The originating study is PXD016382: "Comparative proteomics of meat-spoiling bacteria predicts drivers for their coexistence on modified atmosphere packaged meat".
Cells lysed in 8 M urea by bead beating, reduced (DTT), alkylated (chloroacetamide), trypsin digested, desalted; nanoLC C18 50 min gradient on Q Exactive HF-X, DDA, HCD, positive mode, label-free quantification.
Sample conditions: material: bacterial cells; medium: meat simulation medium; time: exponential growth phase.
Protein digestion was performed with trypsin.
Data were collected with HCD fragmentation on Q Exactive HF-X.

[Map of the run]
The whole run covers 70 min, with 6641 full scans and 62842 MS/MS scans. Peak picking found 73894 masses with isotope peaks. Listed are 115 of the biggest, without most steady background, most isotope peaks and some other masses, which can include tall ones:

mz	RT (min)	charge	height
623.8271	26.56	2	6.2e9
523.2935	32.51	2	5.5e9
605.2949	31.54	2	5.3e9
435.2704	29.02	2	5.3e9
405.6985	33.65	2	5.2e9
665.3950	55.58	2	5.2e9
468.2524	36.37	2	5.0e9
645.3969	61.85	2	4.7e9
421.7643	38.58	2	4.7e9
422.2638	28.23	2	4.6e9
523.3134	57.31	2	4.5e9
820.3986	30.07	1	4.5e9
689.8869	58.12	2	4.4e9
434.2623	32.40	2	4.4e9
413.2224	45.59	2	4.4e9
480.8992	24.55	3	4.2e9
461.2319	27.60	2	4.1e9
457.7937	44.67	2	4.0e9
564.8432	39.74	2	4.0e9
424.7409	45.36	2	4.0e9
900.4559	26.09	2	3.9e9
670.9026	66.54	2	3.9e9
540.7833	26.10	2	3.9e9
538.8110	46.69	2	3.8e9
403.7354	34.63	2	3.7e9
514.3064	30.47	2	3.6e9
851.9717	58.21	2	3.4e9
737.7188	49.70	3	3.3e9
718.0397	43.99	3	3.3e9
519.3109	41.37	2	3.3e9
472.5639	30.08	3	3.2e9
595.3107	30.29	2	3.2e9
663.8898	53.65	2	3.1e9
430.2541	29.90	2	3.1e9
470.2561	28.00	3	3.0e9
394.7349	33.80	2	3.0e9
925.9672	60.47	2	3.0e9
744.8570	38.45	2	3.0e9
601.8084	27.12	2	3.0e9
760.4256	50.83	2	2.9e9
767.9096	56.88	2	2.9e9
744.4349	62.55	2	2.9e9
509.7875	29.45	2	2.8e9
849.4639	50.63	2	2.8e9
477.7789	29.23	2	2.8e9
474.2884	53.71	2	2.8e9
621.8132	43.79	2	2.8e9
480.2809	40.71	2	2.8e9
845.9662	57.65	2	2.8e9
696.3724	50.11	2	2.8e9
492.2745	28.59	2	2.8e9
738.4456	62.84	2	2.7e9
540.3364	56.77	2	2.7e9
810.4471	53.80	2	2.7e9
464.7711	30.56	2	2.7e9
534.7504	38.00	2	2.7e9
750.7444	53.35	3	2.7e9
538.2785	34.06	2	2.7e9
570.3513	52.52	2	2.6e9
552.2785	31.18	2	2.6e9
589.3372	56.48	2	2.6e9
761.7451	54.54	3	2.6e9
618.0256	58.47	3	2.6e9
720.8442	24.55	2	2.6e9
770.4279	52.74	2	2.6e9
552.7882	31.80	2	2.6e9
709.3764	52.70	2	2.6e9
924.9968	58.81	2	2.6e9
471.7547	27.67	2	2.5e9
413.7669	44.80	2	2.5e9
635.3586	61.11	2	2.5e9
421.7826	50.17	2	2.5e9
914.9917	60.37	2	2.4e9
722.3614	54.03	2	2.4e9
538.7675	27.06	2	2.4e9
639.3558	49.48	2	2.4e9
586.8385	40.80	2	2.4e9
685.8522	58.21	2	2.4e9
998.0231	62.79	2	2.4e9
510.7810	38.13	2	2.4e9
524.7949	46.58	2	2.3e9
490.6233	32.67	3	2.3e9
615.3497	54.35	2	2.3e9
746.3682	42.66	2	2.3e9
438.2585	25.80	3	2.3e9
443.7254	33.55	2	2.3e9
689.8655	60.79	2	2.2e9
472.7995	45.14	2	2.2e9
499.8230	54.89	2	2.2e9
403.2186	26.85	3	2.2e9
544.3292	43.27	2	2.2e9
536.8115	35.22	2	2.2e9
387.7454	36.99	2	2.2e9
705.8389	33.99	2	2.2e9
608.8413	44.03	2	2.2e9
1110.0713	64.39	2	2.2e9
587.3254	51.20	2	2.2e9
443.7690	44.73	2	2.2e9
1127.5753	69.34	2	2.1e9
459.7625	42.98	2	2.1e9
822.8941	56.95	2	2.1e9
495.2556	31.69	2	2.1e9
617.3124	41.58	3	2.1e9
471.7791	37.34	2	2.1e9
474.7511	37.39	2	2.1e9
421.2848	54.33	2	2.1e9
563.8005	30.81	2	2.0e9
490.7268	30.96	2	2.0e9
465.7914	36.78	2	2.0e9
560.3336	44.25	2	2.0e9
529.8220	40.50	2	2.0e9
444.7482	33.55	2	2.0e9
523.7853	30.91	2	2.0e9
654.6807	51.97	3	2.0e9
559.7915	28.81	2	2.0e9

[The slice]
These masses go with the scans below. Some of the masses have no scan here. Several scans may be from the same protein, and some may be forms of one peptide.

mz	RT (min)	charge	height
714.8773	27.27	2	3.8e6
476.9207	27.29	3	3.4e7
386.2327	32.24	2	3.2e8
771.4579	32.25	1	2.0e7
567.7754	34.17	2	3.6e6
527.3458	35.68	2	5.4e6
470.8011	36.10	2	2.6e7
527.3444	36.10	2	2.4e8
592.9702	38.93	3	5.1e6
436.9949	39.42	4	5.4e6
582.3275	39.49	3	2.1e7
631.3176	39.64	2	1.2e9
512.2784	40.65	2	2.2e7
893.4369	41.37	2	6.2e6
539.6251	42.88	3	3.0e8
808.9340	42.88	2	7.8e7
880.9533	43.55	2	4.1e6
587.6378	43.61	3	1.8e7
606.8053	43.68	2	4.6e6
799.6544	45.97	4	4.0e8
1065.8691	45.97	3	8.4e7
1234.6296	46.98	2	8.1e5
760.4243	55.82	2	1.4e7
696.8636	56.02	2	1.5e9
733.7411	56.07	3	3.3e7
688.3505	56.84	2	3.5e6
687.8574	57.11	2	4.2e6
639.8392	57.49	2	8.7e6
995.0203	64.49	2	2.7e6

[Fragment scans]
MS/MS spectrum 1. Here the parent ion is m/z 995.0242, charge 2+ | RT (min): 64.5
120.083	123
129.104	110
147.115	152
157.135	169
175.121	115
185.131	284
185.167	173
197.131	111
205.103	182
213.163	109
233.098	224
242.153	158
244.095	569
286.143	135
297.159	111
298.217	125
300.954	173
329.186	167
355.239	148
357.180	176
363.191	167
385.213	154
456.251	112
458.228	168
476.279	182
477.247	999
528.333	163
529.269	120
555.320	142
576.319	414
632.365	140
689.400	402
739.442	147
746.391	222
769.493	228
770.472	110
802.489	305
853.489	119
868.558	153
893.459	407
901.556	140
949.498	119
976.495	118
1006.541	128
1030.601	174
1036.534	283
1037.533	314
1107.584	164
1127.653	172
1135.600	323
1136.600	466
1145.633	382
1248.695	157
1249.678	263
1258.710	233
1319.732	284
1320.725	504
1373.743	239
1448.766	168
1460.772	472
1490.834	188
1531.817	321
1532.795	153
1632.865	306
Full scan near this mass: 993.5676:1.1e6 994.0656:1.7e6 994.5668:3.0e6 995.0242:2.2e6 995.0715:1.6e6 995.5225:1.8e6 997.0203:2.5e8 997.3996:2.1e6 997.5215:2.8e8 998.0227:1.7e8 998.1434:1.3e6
Possible peptides:
1. DAGLTASDIDEVILVGGSTR: 99%
From: Chaperone protein DnaK (dnaK, A0AAW9JWT8)
Ion assignments:
* 175.121 = y1
* 242.153 = internal-AGL
* 244.095 = b3
* 329.186 = a4
* 357.180 = b4
* 458.228 = b5
* 477.247 = y5
* 529.269 = b6
* 576.319 = y6
* 689.400 = y7
* 802.489 = y8
* 901.556 = y9
* 1030.601 = y10
* 1145.633 = y11
* 1258.710 = y12
* 1373.743 = y13
* 1460.772 = y14
* 1531.817 = y15
* 1632.865 = y16
Further peaks fit a co-eluting peptide: VLNGLGIAIVSTSEGVITDK, 2+, precursor 993.58. Ions: y1 147.115, b2 213.163, y3 363.191, y4 476.279, y6 632.365, y9 949.498, y10 1036.534, y11 1135.600

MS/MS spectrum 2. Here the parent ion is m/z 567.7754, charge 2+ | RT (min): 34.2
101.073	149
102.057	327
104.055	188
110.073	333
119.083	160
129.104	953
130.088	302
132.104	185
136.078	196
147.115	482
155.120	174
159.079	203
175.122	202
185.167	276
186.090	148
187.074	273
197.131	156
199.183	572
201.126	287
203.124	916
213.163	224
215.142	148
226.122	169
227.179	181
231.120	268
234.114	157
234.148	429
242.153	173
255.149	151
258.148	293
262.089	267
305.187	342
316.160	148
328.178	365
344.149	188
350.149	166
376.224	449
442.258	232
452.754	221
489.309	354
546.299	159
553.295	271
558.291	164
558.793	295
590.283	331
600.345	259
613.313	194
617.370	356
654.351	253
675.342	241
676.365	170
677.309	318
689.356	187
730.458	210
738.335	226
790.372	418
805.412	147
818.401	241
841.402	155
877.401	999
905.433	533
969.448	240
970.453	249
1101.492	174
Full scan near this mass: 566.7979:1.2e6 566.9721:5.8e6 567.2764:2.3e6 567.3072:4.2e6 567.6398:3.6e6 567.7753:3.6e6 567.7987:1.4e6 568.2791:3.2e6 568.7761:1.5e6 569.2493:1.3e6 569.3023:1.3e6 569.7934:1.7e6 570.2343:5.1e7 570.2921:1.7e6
Possible peptides:
1. SGLSDEEIER: 90%
From: Chaperone protein DnaK (dnaK, A0AAW9JWT8)
Ion assignments:
* 102.057 = imm(E)
* 175.122 = y1
* 258.148 = b3
* 546.299 = y4
* 675.342 = y5
* 790.372 = y6
* 877.401 = y7

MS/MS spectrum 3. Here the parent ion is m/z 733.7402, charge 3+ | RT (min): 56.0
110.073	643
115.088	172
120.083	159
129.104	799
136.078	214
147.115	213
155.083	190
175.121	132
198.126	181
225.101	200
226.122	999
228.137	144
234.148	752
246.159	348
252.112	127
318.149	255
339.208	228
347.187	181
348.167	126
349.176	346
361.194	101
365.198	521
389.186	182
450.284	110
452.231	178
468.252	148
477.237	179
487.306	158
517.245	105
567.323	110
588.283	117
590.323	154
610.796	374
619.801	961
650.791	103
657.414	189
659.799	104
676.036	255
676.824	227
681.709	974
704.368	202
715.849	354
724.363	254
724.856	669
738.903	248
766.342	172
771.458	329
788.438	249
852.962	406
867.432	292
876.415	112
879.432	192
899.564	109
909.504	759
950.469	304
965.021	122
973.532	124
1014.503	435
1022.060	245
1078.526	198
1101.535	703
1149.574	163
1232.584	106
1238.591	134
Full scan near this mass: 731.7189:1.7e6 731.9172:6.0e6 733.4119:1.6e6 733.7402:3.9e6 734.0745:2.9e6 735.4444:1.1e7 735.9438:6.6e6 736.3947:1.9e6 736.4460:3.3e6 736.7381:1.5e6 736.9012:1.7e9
Possible peptides:
1. GVPQIEVSFDIDKNGIVNVR: 99%
From: Chaperone protein DnaK (dnaK, A0AAW9JWT8)
Ion assignments:
* 120.083 = imm(F)
* 129.104 = a2
* 175.121 = y1
* 339.208 = internal-PQI
* 450.284 = y8 2+
* 468.252 = internal-PQIE
* 487.306 = y4
* 567.323 = internal-PQIEV
* 657.414 = y6
* 681.709 = y18 3+
* 738.903 = y13 2+
* 771.458 = y7
* 788.438 = y14 2+
* 852.962 = y15 2+
* 909.504 = y16 2+
* 965.021 = y17-NH3 2+
* 973.532 = y17 2+
* 1022.060 = y18 2+

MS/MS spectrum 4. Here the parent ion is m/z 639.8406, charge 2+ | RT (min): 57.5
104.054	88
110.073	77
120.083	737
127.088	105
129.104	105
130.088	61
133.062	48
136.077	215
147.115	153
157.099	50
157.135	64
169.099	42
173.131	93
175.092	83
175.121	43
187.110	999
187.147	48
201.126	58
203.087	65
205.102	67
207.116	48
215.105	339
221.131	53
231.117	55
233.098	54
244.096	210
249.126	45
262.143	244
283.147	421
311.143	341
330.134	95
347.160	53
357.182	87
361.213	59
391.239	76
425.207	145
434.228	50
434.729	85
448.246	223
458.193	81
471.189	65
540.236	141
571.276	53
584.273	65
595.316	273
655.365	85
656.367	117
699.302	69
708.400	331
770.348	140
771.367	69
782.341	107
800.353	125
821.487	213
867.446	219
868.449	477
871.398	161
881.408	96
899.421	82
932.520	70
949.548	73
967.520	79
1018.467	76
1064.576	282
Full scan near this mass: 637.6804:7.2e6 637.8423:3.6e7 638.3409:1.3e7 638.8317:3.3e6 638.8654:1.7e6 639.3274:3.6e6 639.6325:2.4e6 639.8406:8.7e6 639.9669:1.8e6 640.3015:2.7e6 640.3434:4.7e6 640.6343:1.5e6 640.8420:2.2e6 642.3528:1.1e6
Possible peptides:
1. DVDQLLFSVDK: 99%
From: Chaperone protein DnaK (dnaK, A0AAW9JWT8)
Ion assignments:
* 120.083 = imm(F)
* 129.104 = y1-H2O
* 130.088 = y1-NH3
* 147.115 = y1
* 187.110 = a2
* 215.105 = b2
* 244.096 = internal-DQ
* 262.143 = y2
* 330.134 = b3
* 357.182 = internal-DQL
* 361.213 = y3
* 448.246 = y4
* 458.193 = b4
* 571.276 = b5
* 595.316 = y5
* 708.400 = y6
* 821.487 = y7
* 932.520 = y8-NH3
* 949.548 = y8
* 1064.576 = y9

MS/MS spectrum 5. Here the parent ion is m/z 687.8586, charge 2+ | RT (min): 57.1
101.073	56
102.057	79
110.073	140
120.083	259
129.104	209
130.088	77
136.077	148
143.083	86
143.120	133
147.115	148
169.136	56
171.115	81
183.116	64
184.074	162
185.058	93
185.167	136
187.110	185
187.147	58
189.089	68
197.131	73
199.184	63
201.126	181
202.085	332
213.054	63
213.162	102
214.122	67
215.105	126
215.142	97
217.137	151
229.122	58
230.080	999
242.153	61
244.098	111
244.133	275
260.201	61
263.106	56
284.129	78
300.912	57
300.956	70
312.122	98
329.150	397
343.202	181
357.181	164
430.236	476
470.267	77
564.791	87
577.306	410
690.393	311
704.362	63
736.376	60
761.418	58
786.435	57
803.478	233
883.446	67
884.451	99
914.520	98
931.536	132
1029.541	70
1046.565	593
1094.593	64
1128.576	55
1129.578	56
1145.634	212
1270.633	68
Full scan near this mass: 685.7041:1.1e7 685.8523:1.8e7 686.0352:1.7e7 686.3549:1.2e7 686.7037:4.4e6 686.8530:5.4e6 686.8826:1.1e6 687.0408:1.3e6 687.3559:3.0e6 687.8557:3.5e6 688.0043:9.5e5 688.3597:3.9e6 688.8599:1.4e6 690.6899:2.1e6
Possible peptides:
1. NDVDQLLFSVD[Dehydrated]K: 90%
From: Chaperone protein DnaK (dnaK, A0AAW9JWT8)
Ion assignments:
* 101.073 = imm(Q)
* 120.083 = imm(F)
* 129.104 = y1-H2O
* 130.088 = y1-NH3
* 147.115 = y1
* 187.110 = internal-SV
* 202.085 = a2
* 213.054 = b2-NH3
* 215.105 = internal-DV
* 230.080 = b2
* 242.153 = internal-QL
* 244.098 = internal-DQ
* 244.133 = y2
* 284.129 = internal-SVD[Dehydrated]
* 312.122 = b3-NH3
* 329.150 = b3
* 343.202 = y3
* 357.181 = internal-DQL
* 430.236 = y4
* 470.267 = internal-DQLL
* 577.306 = y5
* 690.393 = y6
* 803.478 = y7
* 931.536 = y8
* 1029.541 = y9-NH3
* 1046.565 = y9
* 1145.634 = y10

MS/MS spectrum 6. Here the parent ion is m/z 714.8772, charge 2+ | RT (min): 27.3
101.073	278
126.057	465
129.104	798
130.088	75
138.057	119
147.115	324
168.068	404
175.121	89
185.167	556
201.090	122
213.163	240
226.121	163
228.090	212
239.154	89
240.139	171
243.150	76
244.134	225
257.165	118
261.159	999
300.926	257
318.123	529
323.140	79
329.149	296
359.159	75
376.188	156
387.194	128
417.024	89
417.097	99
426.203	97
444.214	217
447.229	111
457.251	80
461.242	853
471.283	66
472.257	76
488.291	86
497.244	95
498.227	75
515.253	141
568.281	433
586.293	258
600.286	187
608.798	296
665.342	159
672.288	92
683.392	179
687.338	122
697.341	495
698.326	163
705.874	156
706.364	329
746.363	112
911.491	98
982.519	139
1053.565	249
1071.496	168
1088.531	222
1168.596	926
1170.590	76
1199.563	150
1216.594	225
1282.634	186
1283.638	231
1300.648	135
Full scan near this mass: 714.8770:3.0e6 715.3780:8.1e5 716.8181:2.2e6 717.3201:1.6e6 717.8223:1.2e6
Possible peptides:
1. VLQGERPMAADNK: 99%
From: Chaperone protein DnaK (dnaK, A0AAW9JWT8)
Ion assignments:
* 101.073 = imm(Q)
* 129.104 = y1-H2O
* 130.088 = y1-NH3
* 147.115 = y1
* 185.167 = a2
* 213.163 = b2
* 243.150 = y2-H2O
* 244.134 = y2-NH3
* 261.159 = y2
* 359.159 = y3-NH3
* 376.188 = y3
* 447.229 = y4
* 600.286 = y11-NH3 2+
* 608.798 = y11 2+
* 665.342 = y12 2+
* 683.392 = b6
* 705.874 = precursor-H2O 2+
* 706.364 = precursor-NH3 2+
* 746.363 = y7
* 911.491 = b8
* 982.519 = b9
* 1053.565 = b10
* 1071.496 = y10-NH3
* 1088.531 = y10
* 1168.596 = b11
* 1199.563 = y11-NH3
* 1216.594 = y11
* 1282.634 = b12
* 1283.638 = b12 isotope

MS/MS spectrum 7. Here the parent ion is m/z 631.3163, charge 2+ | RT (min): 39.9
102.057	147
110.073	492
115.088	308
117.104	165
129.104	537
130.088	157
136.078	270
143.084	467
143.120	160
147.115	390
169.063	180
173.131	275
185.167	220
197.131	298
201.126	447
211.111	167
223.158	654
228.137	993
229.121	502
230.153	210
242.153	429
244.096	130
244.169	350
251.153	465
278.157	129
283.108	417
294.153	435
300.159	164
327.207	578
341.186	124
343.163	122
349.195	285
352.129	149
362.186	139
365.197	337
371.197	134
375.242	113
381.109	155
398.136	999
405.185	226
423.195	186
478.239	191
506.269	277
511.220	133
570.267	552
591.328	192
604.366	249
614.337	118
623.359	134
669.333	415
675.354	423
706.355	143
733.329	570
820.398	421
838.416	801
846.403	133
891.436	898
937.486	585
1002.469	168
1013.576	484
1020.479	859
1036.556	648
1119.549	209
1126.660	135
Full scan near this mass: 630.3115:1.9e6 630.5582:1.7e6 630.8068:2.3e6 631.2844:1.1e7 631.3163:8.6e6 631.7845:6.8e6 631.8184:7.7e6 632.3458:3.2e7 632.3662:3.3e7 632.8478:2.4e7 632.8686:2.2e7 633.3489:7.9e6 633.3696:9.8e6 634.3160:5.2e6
Possible peptides:
1. AAVEANDIEAMK: 50%
2. AAVEANDLEAMK: 50%
Mass alone cannot separate the I and L versions.
From: Chaperone protein DnaK (dnaK, A0AAW9JWT8)
Ion assignments (top candidate):
* 102.057 = imm(E)
* 115.088 = a2
* 129.104 = y1-H2O
* 130.088 = y1-NH3
* 143.084 = b2
* 147.115 = y1
* 242.153 = b3
* 278.157 = y2
* 300.159 = internal-AVE
* 343.163 = internal-NDI
* 349.195 = y3
* 371.197 = b4
* 478.239 = y4
* 591.328 = y5
* 706.355 = y6
* 820.398 = y7
* 891.436 = y8
* 1002.469 = y9-H2O
* 1020.479 = y9
* 1119.549 = y10

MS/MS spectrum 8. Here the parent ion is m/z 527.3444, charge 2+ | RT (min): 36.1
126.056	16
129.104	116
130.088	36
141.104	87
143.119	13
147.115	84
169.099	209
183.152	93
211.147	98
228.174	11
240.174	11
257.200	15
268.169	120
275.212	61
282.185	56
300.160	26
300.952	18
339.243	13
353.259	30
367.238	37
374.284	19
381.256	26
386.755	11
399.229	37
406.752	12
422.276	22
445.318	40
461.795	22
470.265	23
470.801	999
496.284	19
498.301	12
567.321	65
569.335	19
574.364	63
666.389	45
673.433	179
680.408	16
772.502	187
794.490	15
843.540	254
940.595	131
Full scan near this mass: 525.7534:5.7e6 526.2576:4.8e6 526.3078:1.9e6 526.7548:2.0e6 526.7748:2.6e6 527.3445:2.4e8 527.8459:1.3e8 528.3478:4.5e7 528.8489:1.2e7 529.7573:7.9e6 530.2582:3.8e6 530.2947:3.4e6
Possible peptides:
1. IPAVVEAVKK: 99%
From: Chaperone protein DnaK (dnaK, A0AAW9JWT8)
Ion assignments:
* 129.104 = y1-H2O
* 130.088 = y1-NH3
* 141.104 = internal-PA-CO
* 147.115 = y1
* 169.099 = internal-PA
* 183.152 = a2
* 211.147 = b2
* 228.174 = internal-VK
* 257.200 = y2-H2O
* 268.169 = internal-PAV
* 275.212 = y2
* 282.185 = b3
* 300.160 = internal-VEA
* 353.259 = a4
* 367.238 = internal-PAVV
* 374.284 = y3
* 381.256 = b4
* 386.755 = y7 2+
* 399.229 = internal-AVVE
* 422.276 = y8 2+
* 445.318 = y4
* 461.795 = y9-H2O 2+
* 470.801 = y9 2+
* 496.284 = internal-PAVVE
* 567.321 = internal-PAVVEA
* 574.364 = y5
* 673.433 = y6
* 680.408 = b7
* 772.502 = y7
* 843.540 = y8
* 940.595 = y9

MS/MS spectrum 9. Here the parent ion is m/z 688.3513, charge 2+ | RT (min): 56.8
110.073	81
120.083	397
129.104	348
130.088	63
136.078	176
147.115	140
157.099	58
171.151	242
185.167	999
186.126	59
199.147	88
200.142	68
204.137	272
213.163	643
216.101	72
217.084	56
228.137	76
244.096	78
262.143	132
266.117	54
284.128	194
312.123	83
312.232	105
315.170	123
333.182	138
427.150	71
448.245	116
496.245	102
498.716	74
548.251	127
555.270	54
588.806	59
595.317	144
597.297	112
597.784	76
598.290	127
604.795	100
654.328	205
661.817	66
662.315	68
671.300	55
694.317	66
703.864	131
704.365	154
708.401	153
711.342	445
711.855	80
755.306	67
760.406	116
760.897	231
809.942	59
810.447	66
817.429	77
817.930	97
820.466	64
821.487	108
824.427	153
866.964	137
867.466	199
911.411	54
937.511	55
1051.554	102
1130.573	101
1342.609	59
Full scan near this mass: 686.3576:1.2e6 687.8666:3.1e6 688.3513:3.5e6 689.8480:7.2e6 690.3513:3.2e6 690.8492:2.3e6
Relative to scan 4, the neutral mass is about 97.02 Da heavier. Recurring here: scan 4's y1, y2, y4, y5, y6 and y7. Shifted by that mass: scan 4's b2 to 312.123 (b3 here), b3 to 427.150 (b4 here).
Possible peptides:
1. N[Ammonia-loss]DVDQLLFSVDK: 70%
2. anything else: 30%
From: Chaperone protein DnaK (dnaK, A0AAW9JWT8), if the peptide is right
Ion assignments:
* 120.083 = imm(F)
* 129.104 = y1-H2O
* 130.088 = y1-NH3
* 147.115 = y1
* 262.143 = y2
* 284.128 = a3
* 312.123 = b3
* 427.150 = b4
* 448.245 = y4
* 595.317 = y5
* 708.401 = y6
* 821.487 = y7

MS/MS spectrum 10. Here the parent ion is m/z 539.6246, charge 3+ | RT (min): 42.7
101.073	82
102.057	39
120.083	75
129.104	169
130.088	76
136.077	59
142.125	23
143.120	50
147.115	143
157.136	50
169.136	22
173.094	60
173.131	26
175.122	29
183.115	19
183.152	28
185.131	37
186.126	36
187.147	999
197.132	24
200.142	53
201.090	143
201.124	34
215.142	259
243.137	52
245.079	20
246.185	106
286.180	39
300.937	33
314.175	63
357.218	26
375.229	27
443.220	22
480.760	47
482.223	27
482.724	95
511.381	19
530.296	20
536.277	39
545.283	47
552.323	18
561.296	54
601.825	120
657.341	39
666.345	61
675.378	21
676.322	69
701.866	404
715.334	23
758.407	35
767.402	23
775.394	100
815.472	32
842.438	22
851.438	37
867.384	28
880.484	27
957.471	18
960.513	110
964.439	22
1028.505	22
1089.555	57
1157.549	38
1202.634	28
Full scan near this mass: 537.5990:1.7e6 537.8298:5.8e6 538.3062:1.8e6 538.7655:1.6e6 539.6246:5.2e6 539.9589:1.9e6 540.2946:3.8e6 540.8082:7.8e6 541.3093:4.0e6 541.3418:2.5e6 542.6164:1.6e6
Possible peptides:
1. TLAELEGKVDADEVK: 99%
From: Chaperone protein DnaK (dnaK, A0AAW9JWT8)
Ion assignments:
* 102.057 = imm(E)
* 129.104 = y1-H2O
* 130.088 = y1-NH3
* 147.115 = y1
* 157.136 = internal-LA-CO
* 173.094 = internal-AE-CO
* 185.131 = internal-LA
* 186.126 = internal-GK
* 187.147 = a2
* 197.132 = b2-H2O
* 201.090 = internal-AE
* 215.142 = b2
* 243.137 = internal-EL
* 245.079 = internal-DE
* 246.185 = y2
* 286.180 = b3
* 314.175 = internal-LAE
* 357.218 = y3-H2O
* 375.229 = y3
* 443.220 = internal-AELE
* 480.760 = y9 2+
* 536.277 = y10-H2O 2+
* 545.283 = y10 2+
* 561.296 = y5
* 601.825 = y11 2+
* 657.341 = y12-H2O 2+
* 666.345 = y12 2+
* 676.322 = y6
* 701.866 = y13 2+
* 758.407 = y14 2+
* 775.394 = y7
* 960.513 = y9
* 1089.555 = y10
* 1202.634 = y11

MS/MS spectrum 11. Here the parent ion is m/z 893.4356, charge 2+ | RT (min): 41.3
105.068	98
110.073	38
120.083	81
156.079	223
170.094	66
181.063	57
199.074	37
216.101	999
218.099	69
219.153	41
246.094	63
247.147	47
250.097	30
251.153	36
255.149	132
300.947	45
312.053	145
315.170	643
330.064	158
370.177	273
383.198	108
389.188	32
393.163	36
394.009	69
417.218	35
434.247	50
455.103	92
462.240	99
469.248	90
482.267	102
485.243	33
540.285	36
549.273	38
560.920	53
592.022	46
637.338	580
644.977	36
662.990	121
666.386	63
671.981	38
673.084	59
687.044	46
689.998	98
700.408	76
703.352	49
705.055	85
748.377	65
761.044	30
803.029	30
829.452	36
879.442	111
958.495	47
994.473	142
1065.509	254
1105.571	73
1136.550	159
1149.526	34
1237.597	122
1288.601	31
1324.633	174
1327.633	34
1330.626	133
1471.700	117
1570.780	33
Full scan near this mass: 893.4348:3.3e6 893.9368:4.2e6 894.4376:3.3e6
Possible peptides:
1. SQVFSTAADNQPAVDVH: 99%
From: Chaperone protein DnaK (dnaK, A0AAW9JWT8)
Ion assignments:
* 110.073 = imm(H)
* 120.083 = imm(F)
* 156.079 = y1
* 199.074 = b2-NH3
* 216.101 = b2
* 219.153 = internal-VF-CO
* 247.147 = internal-VF
* 255.149 = y2
* 315.170 = b3
* 370.177 = y3
* 383.198 = internal-PAVD
* 434.247 = a4
* 462.240 = b4
* 469.248 = y4
* 482.267 = internal-PAVDV
* 540.285 = y5
* 549.273 = b5
* 637.338 = y6
* 703.352 = b7-H2O
* 748.377 = y7-NH3
* 879.442 = y8
* 994.473 = y9
* 1065.509 = y10
* 1136.550 = y11
* 1149.526 = b11
* 1237.597 = y12
* 1324.633 = y13
* 1471.700 = y14
* 1570.780 = y15

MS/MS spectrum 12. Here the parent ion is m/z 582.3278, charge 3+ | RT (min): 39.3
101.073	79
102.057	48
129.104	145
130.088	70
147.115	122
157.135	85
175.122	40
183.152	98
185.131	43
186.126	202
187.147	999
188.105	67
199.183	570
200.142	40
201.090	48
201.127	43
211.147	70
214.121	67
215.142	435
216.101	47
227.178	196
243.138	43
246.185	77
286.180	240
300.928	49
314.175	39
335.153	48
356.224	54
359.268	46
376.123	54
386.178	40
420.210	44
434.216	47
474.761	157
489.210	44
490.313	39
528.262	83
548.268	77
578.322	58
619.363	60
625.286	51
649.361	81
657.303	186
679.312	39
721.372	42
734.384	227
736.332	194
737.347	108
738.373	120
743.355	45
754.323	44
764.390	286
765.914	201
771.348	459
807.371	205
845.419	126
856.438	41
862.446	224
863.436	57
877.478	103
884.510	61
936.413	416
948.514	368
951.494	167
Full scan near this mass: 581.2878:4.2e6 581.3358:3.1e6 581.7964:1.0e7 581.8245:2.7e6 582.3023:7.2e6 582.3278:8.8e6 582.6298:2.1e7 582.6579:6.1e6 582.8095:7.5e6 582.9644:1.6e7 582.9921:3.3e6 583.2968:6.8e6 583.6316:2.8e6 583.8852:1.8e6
Relative to scan 10, the neutral mass is about 128.11 Da heavier. The peaks in common include scan 10's b2, b3 and y1. Shifted by that mass, divided by the ion's charge: scan 10's y13 2+ to 765.914 (y14 2+ here).
Possible peptides:
1. TLAELEGKVDADEVKK: 60%
2. anything else: 40%
From: Chaperone protein DnaK (dnaK, A0AAW9JWT8), if the peptide is right
Ion assignments:
* 102.057 = imm(E)
* 130.088 = y1-NH3
* 147.115 = y1
* 187.147 = a2
* 215.142 = b2
* 286.180 = b3
* 721.372 = y13-H2O 2+
* 765.914 = y14 2+

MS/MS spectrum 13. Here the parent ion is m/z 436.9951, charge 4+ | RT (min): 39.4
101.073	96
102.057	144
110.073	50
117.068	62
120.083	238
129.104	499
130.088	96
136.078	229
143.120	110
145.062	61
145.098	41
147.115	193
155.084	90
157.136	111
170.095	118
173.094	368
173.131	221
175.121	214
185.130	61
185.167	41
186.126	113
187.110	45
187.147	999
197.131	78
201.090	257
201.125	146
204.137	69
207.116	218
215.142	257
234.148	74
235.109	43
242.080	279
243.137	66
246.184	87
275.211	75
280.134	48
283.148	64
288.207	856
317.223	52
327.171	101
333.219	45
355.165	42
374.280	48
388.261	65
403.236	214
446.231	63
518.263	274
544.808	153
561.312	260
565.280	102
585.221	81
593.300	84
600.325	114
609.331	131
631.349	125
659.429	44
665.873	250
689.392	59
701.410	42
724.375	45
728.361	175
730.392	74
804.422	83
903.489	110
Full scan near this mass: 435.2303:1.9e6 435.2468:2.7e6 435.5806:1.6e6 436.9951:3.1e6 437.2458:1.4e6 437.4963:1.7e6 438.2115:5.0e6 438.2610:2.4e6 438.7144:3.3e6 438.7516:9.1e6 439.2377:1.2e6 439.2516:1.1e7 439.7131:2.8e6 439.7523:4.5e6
Compared with scan 10, this peptide measures about 128.10 Da heavier. Recurring here: that scan's b2 and y1. Shifted by that mass, divided by the ion's charge: that scan's y2 to 374.280 (y3 here), y5 to 689.392 (y6 here), y6 to 804.422 (y7 here), y7 to 903.489 (y8 here), y9 2+ to 544.808 (y10 2+ here).
Possible peptides:
1. TLAELEGKVDADEVKK: 99%
From: Chaperone protein DnaK (dnaK, A0AAW9JWT8)
Ion assignments:
* 102.057 = imm(E)
* 129.104 = y1-H2O
* 130.088 = y1-NH3
* 147.115 = y1
* 187.147 = a2
* 197.131 = b2-H2O
* 215.142 = b2
* 275.211 = y2
* 374.280 = y3
* 544.808 = y10 2+
* 600.325 = y11-H2O 2+
* 609.331 = y11 2+
* 665.873 = y12 2+
* 689.392 = y6
* 730.392 = y13 2+
* 804.422 = y7
* 903.489 = y8

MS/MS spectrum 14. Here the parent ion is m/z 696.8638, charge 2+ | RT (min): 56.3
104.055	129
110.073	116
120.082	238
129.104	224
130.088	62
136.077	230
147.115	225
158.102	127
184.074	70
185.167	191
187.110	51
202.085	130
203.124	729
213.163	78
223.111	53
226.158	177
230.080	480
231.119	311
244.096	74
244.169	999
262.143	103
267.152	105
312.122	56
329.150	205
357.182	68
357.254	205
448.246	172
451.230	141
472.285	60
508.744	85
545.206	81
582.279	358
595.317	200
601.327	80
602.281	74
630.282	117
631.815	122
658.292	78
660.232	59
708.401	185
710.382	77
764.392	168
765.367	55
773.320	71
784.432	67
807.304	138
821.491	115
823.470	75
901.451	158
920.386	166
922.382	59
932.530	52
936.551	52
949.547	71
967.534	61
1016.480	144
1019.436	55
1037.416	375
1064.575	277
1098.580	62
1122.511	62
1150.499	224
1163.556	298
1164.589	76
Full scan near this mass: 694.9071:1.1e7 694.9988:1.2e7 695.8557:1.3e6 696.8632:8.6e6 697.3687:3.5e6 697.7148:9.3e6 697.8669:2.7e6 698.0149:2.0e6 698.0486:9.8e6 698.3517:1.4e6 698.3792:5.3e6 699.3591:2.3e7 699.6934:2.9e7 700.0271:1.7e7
Relative to scan 5, the neutral mass is about 18.01 Da heavier. Shared peaks include scan 5's b2, b3 and y1. Shifted by that mass: that scan's y2 to 262.143, y4 to 448.246, y5 to 595.317, y6 to 708.401, y7 to 821.491.
Possible peptides:
1. NDVDQLLFSVDK: 99%
From: Chaperone protein DnaK (dnaK, A0AAW9JWT8)
Ion assignments:
* 120.082 = imm(F)
* 129.104 = y1-H2O
* 130.088 = y1-NH3
* 147.115 = y1
* 202.085 = a2
* 230.080 = b2
* 262.143 = y2
* 312.122 = b3-NH3
* 329.150 = b3
* 357.182 = internal-DQL
* 448.246 = y4
* 595.317 = y5
* 708.401 = y6
* 821.491 = y7
* 932.530 = y8-NH3
* 949.547 = y8
* 1064.575 = y9

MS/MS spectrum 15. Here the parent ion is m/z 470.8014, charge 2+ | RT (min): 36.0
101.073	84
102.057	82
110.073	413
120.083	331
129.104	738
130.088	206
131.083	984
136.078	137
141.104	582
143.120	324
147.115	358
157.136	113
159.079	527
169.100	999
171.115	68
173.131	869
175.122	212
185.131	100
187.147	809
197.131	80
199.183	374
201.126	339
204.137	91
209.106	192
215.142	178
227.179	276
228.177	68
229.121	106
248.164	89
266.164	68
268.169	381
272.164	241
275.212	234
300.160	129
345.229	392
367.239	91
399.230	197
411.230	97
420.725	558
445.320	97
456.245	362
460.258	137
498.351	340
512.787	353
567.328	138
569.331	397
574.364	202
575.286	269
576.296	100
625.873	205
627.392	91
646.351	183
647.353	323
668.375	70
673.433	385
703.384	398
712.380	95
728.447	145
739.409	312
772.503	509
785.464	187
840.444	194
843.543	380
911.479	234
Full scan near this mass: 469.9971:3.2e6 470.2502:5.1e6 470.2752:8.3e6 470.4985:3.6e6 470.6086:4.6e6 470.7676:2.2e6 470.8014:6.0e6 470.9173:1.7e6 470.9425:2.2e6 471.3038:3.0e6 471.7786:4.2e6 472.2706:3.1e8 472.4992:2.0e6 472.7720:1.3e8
Compared with scan 8, this peptide measures about 113.09 Da lighter. The two peak together, so the shorter may have broken off the longer in the ion source. The peaks in common include scan 8's y1, y2, y4, y5, y6, y7 and y8. Moved by the same mass: that scan's b3 to 169.100 (b2 here), b4 to 268.169 (b3 here).
Possible peptides:
1. PAVVEAVKK: 99%
From: Chaperone protein DnaK (dnaK, A0AAW9JWT8)
Ion assignments:
* 102.057 = imm(E)
* 129.104 = y1-H2O
* 130.088 = y1-NH3
* 141.104 = a2
* 147.115 = y1
* 169.100 = b2
* 268.169 = b3
* 275.212 = y2
* 300.160 = internal-VEA
* 367.239 = b4
* 399.230 = internal-AVVE
* 445.320 = y4
* 574.364 = y5
* 673.433 = y6
* 772.503 = y7
* 843.543 = y8

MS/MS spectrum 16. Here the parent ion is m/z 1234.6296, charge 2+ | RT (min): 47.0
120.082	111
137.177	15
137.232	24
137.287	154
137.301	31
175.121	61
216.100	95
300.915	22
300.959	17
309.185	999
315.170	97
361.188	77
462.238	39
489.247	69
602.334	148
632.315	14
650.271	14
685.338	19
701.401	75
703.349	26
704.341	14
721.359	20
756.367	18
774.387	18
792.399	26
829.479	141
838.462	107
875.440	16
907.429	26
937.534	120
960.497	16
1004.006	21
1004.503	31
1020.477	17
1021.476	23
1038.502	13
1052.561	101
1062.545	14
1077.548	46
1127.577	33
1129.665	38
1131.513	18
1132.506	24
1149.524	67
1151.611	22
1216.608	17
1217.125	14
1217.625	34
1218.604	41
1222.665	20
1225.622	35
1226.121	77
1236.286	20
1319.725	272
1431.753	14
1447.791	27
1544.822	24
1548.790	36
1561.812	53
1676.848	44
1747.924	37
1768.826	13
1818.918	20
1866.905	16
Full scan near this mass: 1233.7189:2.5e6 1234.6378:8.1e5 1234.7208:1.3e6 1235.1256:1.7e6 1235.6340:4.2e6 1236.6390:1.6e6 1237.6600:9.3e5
Compared with scan 11, the neutral mass is about 682.39 Da heavier. Shared peaks include scan 11's b2, b3, b4 and b11. Moved by the same mass: scan 11's y1 to 838.462 (y7 here), y2 to 937.534 (y8 here), y3 to 1052.561 (y9 here), y5 to 1222.665 (y11 here), y6 to 1319.725 (y12 here).
Possible peptides:
1. SQVFSTAADNQPAVDVHVLQGER: 99%
From: Chaperone protein DnaK (dnaK, A0AAW9JWT8)
Ion assignments:
* 120.082 = imm(F)
* 175.121 = y1
* 216.100 = b2
* 315.170 = b3
* 361.188 = y3
* 462.238 = b4
* 489.247 = y4
* 602.334 = y5
* 632.315 = b6-H2O
* 701.401 = y6
* 703.349 = b7-H2O
* 704.341 = b7-NH3
* 721.359 = b7
* 774.387 = b8-H2O
* 792.399 = b8
* 838.462 = y7
* 907.429 = b9
* 937.534 = y8
* 960.497 = y18 2+
* 1004.006 = y19 2+
* 1004.503 = y19 2+ isotope
* 1021.476 = b10
* 1052.561 = y9
* 1077.548 = y20 2+
* 1131.513 = b11-H2O
* 1132.506 = b11-NH3
* 1149.524 = b11
* 1222.665 = y11
* 1225.622 = precursor-H2O 2+
* 1226.121 = precursor-NH3 2+
* 1319.725 = y12
* 1447.791 = y13
* 1544.822 = y14-NH3
* 1561.812 = y14
* 1676.848 = y15
* 1818.918 = y17
* 1866.905 = b18

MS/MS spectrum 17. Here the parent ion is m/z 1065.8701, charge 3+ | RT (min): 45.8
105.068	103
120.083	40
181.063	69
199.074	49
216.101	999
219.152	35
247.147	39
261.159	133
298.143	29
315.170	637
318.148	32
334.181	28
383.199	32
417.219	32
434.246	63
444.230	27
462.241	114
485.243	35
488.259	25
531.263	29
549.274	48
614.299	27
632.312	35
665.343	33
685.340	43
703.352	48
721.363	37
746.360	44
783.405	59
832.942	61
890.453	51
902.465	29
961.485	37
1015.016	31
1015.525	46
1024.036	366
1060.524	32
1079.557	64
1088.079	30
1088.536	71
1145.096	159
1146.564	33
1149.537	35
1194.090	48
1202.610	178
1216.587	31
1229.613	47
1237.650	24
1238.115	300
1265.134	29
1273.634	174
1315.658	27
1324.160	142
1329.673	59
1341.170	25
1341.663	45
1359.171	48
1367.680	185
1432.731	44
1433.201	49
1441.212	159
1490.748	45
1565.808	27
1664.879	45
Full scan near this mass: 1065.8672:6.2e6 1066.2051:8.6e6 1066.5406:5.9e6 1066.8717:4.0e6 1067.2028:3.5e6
Relative to scan 16, the neutral mass is about 727.34 Da heavier. Recurring here: that scan's b2, b3, b4, b7 and b11. Moved by the same mass: scan 16's y1 to 902.465 (y8 here), y3 to 1088.536 (y10 here), y4 to 1216.587 (y11 here), y5 to 1329.673 (y12 here), y7 to 1565.808 (y14 here).
Possible peptides:
1. SQVFSTAADNQPAVDVHVLQGERPMAADNK: 99%
From: Chaperone protein DnaK (dnaK, A0AAW9JWT8)
Ion assignments:
* 120.083 = imm(F)
* 199.074 = b2-NH3
* 216.101 = b2
* 219.152 = internal-VF-CO
* 247.147 = internal-VF
* 261.159 = y2
* 298.143 = b3-NH3
* 315.170 = b3
* 334.181 = internal-VFS
* 383.199 = internal-PAVD
* 434.246 = a4
* 444.230 = b4-H2O
* 462.241 = b4
* 531.263 = b5-H2O
* 549.274 = b5
* 632.312 = b6-H2O
* 665.343 = y12 2+
* 703.352 = b7-H2O
* 721.363 = b7
* 746.360 = y7
* 783.405 = y14 2+
* 832.942 = y15 2+
* 890.453 = y16 2+
* 902.465 = y8
* 1015.016 = y19-H2O 2+
* 1015.525 = y19-NH3 2+
* 1024.036 = y19 2+
* 1079.557 = y20-NH3 2+
* 1088.079 = y20 2+
* 1088.536 = y10
* 1145.096 = y21 2+
* 1149.537 = b11
* 1194.090 = y22-NH3 2+
* 1202.610 = y22 2+
* 1216.587 = y11
* 1229.613 = y23-NH3 2+
* 1238.115 = y23 2+
* 1265.134 = b24-H2O 2+
* 1273.634 = y24 2+
* 1315.658 = y25-NH3 2+
* 1324.160 = y25 2+
* 1329.673 = y12
* 1359.171 = y26-NH3 2+
* 1367.680 = y26 2+
* 1441.212 = y27 2+
* 1490.748 = y28 2+
* 1565.808 = y14
* 1664.879 = y15

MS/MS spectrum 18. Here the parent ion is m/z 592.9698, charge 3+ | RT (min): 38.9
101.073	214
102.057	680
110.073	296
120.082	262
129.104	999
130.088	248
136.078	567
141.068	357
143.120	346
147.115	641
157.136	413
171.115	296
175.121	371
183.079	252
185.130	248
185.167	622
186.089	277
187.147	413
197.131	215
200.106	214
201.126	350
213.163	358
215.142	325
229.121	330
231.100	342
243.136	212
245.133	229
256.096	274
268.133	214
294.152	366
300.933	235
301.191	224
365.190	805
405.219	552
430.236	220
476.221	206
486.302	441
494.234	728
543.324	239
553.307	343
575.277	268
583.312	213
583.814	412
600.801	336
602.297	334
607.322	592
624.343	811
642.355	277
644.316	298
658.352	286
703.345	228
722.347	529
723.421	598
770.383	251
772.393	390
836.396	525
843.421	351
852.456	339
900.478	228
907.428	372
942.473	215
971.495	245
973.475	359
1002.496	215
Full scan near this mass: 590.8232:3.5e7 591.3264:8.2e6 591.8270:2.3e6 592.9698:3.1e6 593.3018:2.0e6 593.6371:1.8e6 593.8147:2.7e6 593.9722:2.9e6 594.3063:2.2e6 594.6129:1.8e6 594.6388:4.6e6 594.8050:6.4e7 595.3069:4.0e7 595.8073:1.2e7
Possible peptides:
1. EELKAAVEANDLEAM[Oxidation]K: 99%
From: Chaperone protein DnaK (dnaK, A0AAW9JWT8)
Ion assignments:
* 102.057 = a1
* 129.104 = y1-H2O
* 130.088 = y1-NH3
* 147.115 = y1
* 231.100 = a2
* 294.152 = y2
* 301.191 = y3-CH4SO
* 365.190 = y3
* 430.236 = y4-CH4SO
* 476.221 = y4-H2O
* 494.234 = y4
* 543.324 = y5-CH4SO
* 553.307 = b5-H2O
* 607.322 = y5
* 624.343 = b6-H2O
* 642.355 = b6
* 658.352 = y6-CH4SO
* 722.347 = y6
* 772.393 = y7-CH4SO
* 836.396 = y7
* 852.456 = b8-H2O
* 907.428 = y8

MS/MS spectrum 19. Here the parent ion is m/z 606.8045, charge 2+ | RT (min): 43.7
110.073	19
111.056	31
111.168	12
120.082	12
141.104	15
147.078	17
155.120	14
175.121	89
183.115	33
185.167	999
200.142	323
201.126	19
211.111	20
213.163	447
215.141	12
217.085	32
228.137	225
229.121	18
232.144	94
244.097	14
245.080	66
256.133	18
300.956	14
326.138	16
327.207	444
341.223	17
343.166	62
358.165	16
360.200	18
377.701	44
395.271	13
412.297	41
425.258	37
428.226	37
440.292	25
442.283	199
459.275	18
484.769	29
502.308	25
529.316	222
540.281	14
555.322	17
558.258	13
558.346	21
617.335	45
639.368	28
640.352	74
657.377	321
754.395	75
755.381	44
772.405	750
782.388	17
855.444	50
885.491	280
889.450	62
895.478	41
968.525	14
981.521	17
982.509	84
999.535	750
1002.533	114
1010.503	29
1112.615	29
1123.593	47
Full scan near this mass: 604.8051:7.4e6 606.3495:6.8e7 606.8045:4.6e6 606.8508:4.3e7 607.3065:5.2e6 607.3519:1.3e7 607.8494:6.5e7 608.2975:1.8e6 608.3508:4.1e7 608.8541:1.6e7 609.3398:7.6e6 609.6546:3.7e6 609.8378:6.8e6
Possible peptides:
1. DELTHDLVDR: 85%
2. anything else: 15%
From: Chaperone protein DnaK (dnaK, A0AAW9JWT8)
Ion assignments:
* 110.073 = imm(H)
* 175.121 = y1
* 217.085 = a2
* 245.080 = b2
* 358.165 = b3
* 377.701 = y6 2+
* 428.226 = y7 2+
* 484.769 = y8 2+
* 502.308 = y4
* 540.281 = y9-H2O 2+
* 617.335 = y5
* 754.395 = y6
* 855.444 = y7
* 968.525 = y8

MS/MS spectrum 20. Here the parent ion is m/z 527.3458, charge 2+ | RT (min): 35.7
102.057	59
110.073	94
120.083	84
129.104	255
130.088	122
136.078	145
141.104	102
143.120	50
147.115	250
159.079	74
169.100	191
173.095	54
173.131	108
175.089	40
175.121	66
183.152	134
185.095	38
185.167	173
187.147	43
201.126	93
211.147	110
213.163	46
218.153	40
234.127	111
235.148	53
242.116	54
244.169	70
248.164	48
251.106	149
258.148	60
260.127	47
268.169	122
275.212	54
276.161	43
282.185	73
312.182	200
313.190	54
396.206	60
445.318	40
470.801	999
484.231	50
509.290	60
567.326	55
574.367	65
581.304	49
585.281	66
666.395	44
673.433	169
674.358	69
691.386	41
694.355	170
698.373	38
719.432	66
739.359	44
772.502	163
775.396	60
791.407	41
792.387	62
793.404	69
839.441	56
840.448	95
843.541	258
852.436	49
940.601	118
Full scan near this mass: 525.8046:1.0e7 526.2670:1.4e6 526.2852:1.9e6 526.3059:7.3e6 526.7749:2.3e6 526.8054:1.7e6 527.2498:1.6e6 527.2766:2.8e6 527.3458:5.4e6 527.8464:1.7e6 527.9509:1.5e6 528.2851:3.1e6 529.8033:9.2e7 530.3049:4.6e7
The same precursor as scan 8 and at about the same time. The peaks in common include scan 8's y2, y4, y5, y6, y7, y8, y9 and y9 2+.
Possible peptides:
1. IPAVVEAVKK: 99%
From: Chaperone protein DnaK (dnaK, A0AAW9JWT8)
Ion assignments:
* 102.057 = imm(E)
* 129.104 = y1-H2O
* 130.088 = y1-NH3
* 147.115 = y1
* 183.152 = a2
* 211.147 = b2
* 268.169 = internal-PAV
* 275.212 = y2
* 282.185 = b3
* 445.318 = y4
* 470.801 = y9 2+
* 567.326 = internal-PAVVEA
* 574.367 = y5
* 673.433 = y6
* 772.502 = y7
* 843.541 = y8
* 940.601 = y9

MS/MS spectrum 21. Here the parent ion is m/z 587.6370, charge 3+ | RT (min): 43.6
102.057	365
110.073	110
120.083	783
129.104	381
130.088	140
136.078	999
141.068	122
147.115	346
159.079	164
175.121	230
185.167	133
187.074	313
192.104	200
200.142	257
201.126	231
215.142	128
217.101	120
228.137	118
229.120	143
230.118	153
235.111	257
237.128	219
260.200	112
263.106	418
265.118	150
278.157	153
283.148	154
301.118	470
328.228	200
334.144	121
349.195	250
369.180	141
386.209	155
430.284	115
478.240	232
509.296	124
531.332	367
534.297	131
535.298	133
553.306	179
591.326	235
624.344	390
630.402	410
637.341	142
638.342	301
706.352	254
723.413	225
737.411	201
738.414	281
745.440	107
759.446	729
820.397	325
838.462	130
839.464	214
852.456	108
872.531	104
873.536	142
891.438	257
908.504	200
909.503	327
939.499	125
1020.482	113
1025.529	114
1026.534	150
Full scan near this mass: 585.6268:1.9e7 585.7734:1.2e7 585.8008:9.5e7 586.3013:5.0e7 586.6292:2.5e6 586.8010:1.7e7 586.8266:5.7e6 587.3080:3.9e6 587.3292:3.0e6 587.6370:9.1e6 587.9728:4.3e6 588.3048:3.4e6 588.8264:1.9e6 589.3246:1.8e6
Compared with scan 18, the neutral mass is about 16.00 Da lighter. Shared peaks include scan 18's y1. Shifted by that mass: scan 18's y2 to 278.157, y3 to 349.195, y4 to 478.240, y5 to 591.326, y6 to 706.352.
Possible peptides:
1. EELKAAVEANDLEAMK: 99%
From: Chaperone protein DnaK (dnaK, A0AAW9JWT8)
Ion assignments:
* 102.057 = a1
* 129.104 = y1-H2O
* 130.088 = y1-NH3
* 147.115 = y1
* 278.157 = y2
* 349.195 = y3
* 478.240 = y4
* 553.306 = b5-H2O
* 591.326 = y5
* 624.344 = b6-H2O
* 706.352 = y6
* 723.413 = b7-H2O
* 820.397 = y7
* 852.456 = b8-H2O
* 891.438 = y8
* 1020.482 = y9
Further peaks fit a co-eluting peptide: GENIEVTAAIR, 2+, precursor 586.83. Ions: y1 175.121, b2 187.074, b3 301.118, y4 430.284, y5 531.332, y6 630.402, y7 759.446, y8 872.531

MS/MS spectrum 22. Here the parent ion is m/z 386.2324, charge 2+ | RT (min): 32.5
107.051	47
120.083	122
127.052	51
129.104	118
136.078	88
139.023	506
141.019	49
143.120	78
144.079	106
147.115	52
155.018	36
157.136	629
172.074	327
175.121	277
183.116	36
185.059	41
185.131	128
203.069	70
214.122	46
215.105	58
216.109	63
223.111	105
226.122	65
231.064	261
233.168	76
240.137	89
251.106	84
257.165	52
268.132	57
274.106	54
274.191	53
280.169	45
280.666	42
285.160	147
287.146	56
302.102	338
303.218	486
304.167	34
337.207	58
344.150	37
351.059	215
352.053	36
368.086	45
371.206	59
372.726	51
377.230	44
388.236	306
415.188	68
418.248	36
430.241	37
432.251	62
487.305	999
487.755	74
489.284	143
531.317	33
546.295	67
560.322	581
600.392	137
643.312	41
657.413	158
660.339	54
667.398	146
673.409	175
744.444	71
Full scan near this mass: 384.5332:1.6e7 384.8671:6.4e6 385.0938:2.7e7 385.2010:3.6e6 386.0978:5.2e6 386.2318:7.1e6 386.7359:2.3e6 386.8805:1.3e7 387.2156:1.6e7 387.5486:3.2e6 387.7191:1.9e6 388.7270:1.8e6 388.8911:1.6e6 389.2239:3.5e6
Compared with scan 3, the neutral mass is about 1427.75 Da lighter. Recurring here: scan 3's y1, y4 and y6.
Possible peptides:
1. NGIVNVR: 99%
From: Chaperone protein DnaK (dnaK, A0AAW9JWT8)
Ion assignments:
* 144.079 = a2
* 172.074 = b2
* 175.121 = y1
* 257.165 = a3
* 268.132 = b3-NH3
* 274.191 = y2
* 285.160 = b3
* 371.206 = y3-NH3
* 377.230 = precursor-H2O 2+
* 388.236 = y3
* 487.305 = y4
* 600.392 = y5
* 657.413 = y6
Further peaks fit a co-eluting peptide: ALDDAIAADKR, 3+, precursor 386.88. Ions: b2 185.131, y2 303.218, b4 415.188, y3 418.248, y4 489.284, y5 560.322, y6 673.409, y7 744.444

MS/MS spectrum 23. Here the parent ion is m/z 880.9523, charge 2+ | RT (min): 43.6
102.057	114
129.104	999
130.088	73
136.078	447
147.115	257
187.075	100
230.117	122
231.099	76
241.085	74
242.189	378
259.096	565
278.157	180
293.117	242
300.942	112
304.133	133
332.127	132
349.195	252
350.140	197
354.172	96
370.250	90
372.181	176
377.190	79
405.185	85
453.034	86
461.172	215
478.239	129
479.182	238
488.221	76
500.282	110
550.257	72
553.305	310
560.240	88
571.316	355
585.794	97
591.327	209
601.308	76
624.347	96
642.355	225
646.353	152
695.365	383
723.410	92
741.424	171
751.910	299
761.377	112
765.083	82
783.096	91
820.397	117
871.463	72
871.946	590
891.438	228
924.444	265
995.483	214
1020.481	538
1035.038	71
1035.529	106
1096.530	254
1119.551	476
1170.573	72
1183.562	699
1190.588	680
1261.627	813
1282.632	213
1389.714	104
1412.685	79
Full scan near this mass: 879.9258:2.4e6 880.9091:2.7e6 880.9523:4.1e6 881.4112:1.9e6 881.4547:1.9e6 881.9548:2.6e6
The same neutral mass as scan 21, in a different charge state and at about the same time. The peaks in common include scan 21's y1, y2, y3, y4, y5, y7, y8 and y9.
Possible peptides:
1. EELKAAVEANDLEAMK: 99%
From: Chaperone protein DnaK (dnaK, A0AAW9JWT8)
Ion assignments:
* 102.057 = a1
* 129.104 = y1-H2O
* 130.088 = y1-NH3
* 147.115 = y1
* 231.099 = a2
* 241.085 = b2-H2O
* 242.189 = internal-LK
* 259.096 = b2
* 278.157 = y2
* 349.195 = y3
* 354.172 = b3-H2O
* 370.250 = internal-KAAV
* 372.181 = b3
* 478.239 = y4
* 500.282 = b4
* 553.305 = b5-H2O
* 571.316 = b5
* 585.794 = b11 2+
* 591.327 = y5
* 624.347 = b6-H2O
* 642.355 = b6
* 695.365 = y13 2+
* 723.410 = b7-H2O
* 741.424 = b7
* 751.910 = y14 2+
* 820.397 = y7
* 871.946 = precursor-H2O 2+
* 891.438 = y8
* 1020.481 = y9
* 1119.551 = y10
* 1170.573 = b11
* 1190.588 = y11
* 1261.627 = y12
* 1389.714 = y13
Further peaks fit a co-eluting peptide: EGYEVSTAYDGEEALK, 2+, precursor 880.91. Ions: b2 187.075, b3 350.140, b4 479.182, y6 646.353, y7 761.377, y8 924.444, y9 995.483, y10 1096.530, y11 1183.562, y12 1282.632

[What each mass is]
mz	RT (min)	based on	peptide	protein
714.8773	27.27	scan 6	VLQGERPMAADNK	dnaK
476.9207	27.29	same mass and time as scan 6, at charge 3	VLQGERPMAADNK	dnaK
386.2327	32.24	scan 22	NGIVNVR	dnaK
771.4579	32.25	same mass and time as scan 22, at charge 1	NGIVNVR	dnaK
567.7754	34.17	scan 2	SGLSDEEIER	dnaK
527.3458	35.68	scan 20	IPAVVEAVKK	dnaK
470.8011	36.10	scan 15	PAVVEAVKK	dnaK
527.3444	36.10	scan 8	IPAVVEAVKK	dnaK
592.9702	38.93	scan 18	EELKAAVEANDLEAM[Oxidation]K	dnaK
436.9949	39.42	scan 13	TLAELEGKVDADEVKK	dnaK
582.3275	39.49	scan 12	TLAELEGKVDADEVKK (uncertain)	dnaK, if the peptide is right
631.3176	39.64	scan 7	AAVEANDIEAMK (I or L uncertain)	dnaK
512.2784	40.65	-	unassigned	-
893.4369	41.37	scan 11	SQVFSTAADNQPAVDVH	dnaK
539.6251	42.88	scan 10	TLAELEGKVDADEVK	dnaK
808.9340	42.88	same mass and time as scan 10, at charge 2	TLAELEGKVDADEVK	dnaK
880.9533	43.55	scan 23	EELKAAVEANDLEAMK	dnaK
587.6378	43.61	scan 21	EELKAAVEANDLEAMK	dnaK
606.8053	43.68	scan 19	DELTHDLVDR	dnaK
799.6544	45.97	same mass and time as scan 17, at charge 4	SQVFSTAADNQPAVDVHVLQGERPMAADNK	dnaK
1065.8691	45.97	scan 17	SQVFSTAADNQPAVDVHVLQGERPMAADNK	dnaK
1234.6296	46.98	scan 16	SQVFSTAADNQPAVDVHVLQGER	dnaK
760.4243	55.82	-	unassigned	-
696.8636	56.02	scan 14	NDVDQLLFSVDK	dnaK
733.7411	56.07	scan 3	GVPQIEVSFDIDKNGIVNVR	dnaK
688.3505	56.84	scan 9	N[Ammonia-loss]DVDQLLFSVDK (uncertain)	dnaK, if the peptide is right
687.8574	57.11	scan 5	NDVDQLLFSVD[Dehydrated]K	dnaK
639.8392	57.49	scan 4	DVDQLLFSVDK	dnaK
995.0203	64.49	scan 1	DAGLTASDIDEVILVGGSTR	dnaK

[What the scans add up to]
- Scans 1, 2, 3, 4, 5, 6, 7, 8, 10, 11, 13, 14, 15, 16, 17, 18, 19, 20, 21, 22 and 23: 17 peptides of Chaperone protein DnaK (dnaK, A0AAW9JWT8). These scans cover residues 277-286, 297-326, 394-423, 439-458, 476-485, 508-535 and 541-556 of its 610 residues. Scans 9 and 12 may belong here too.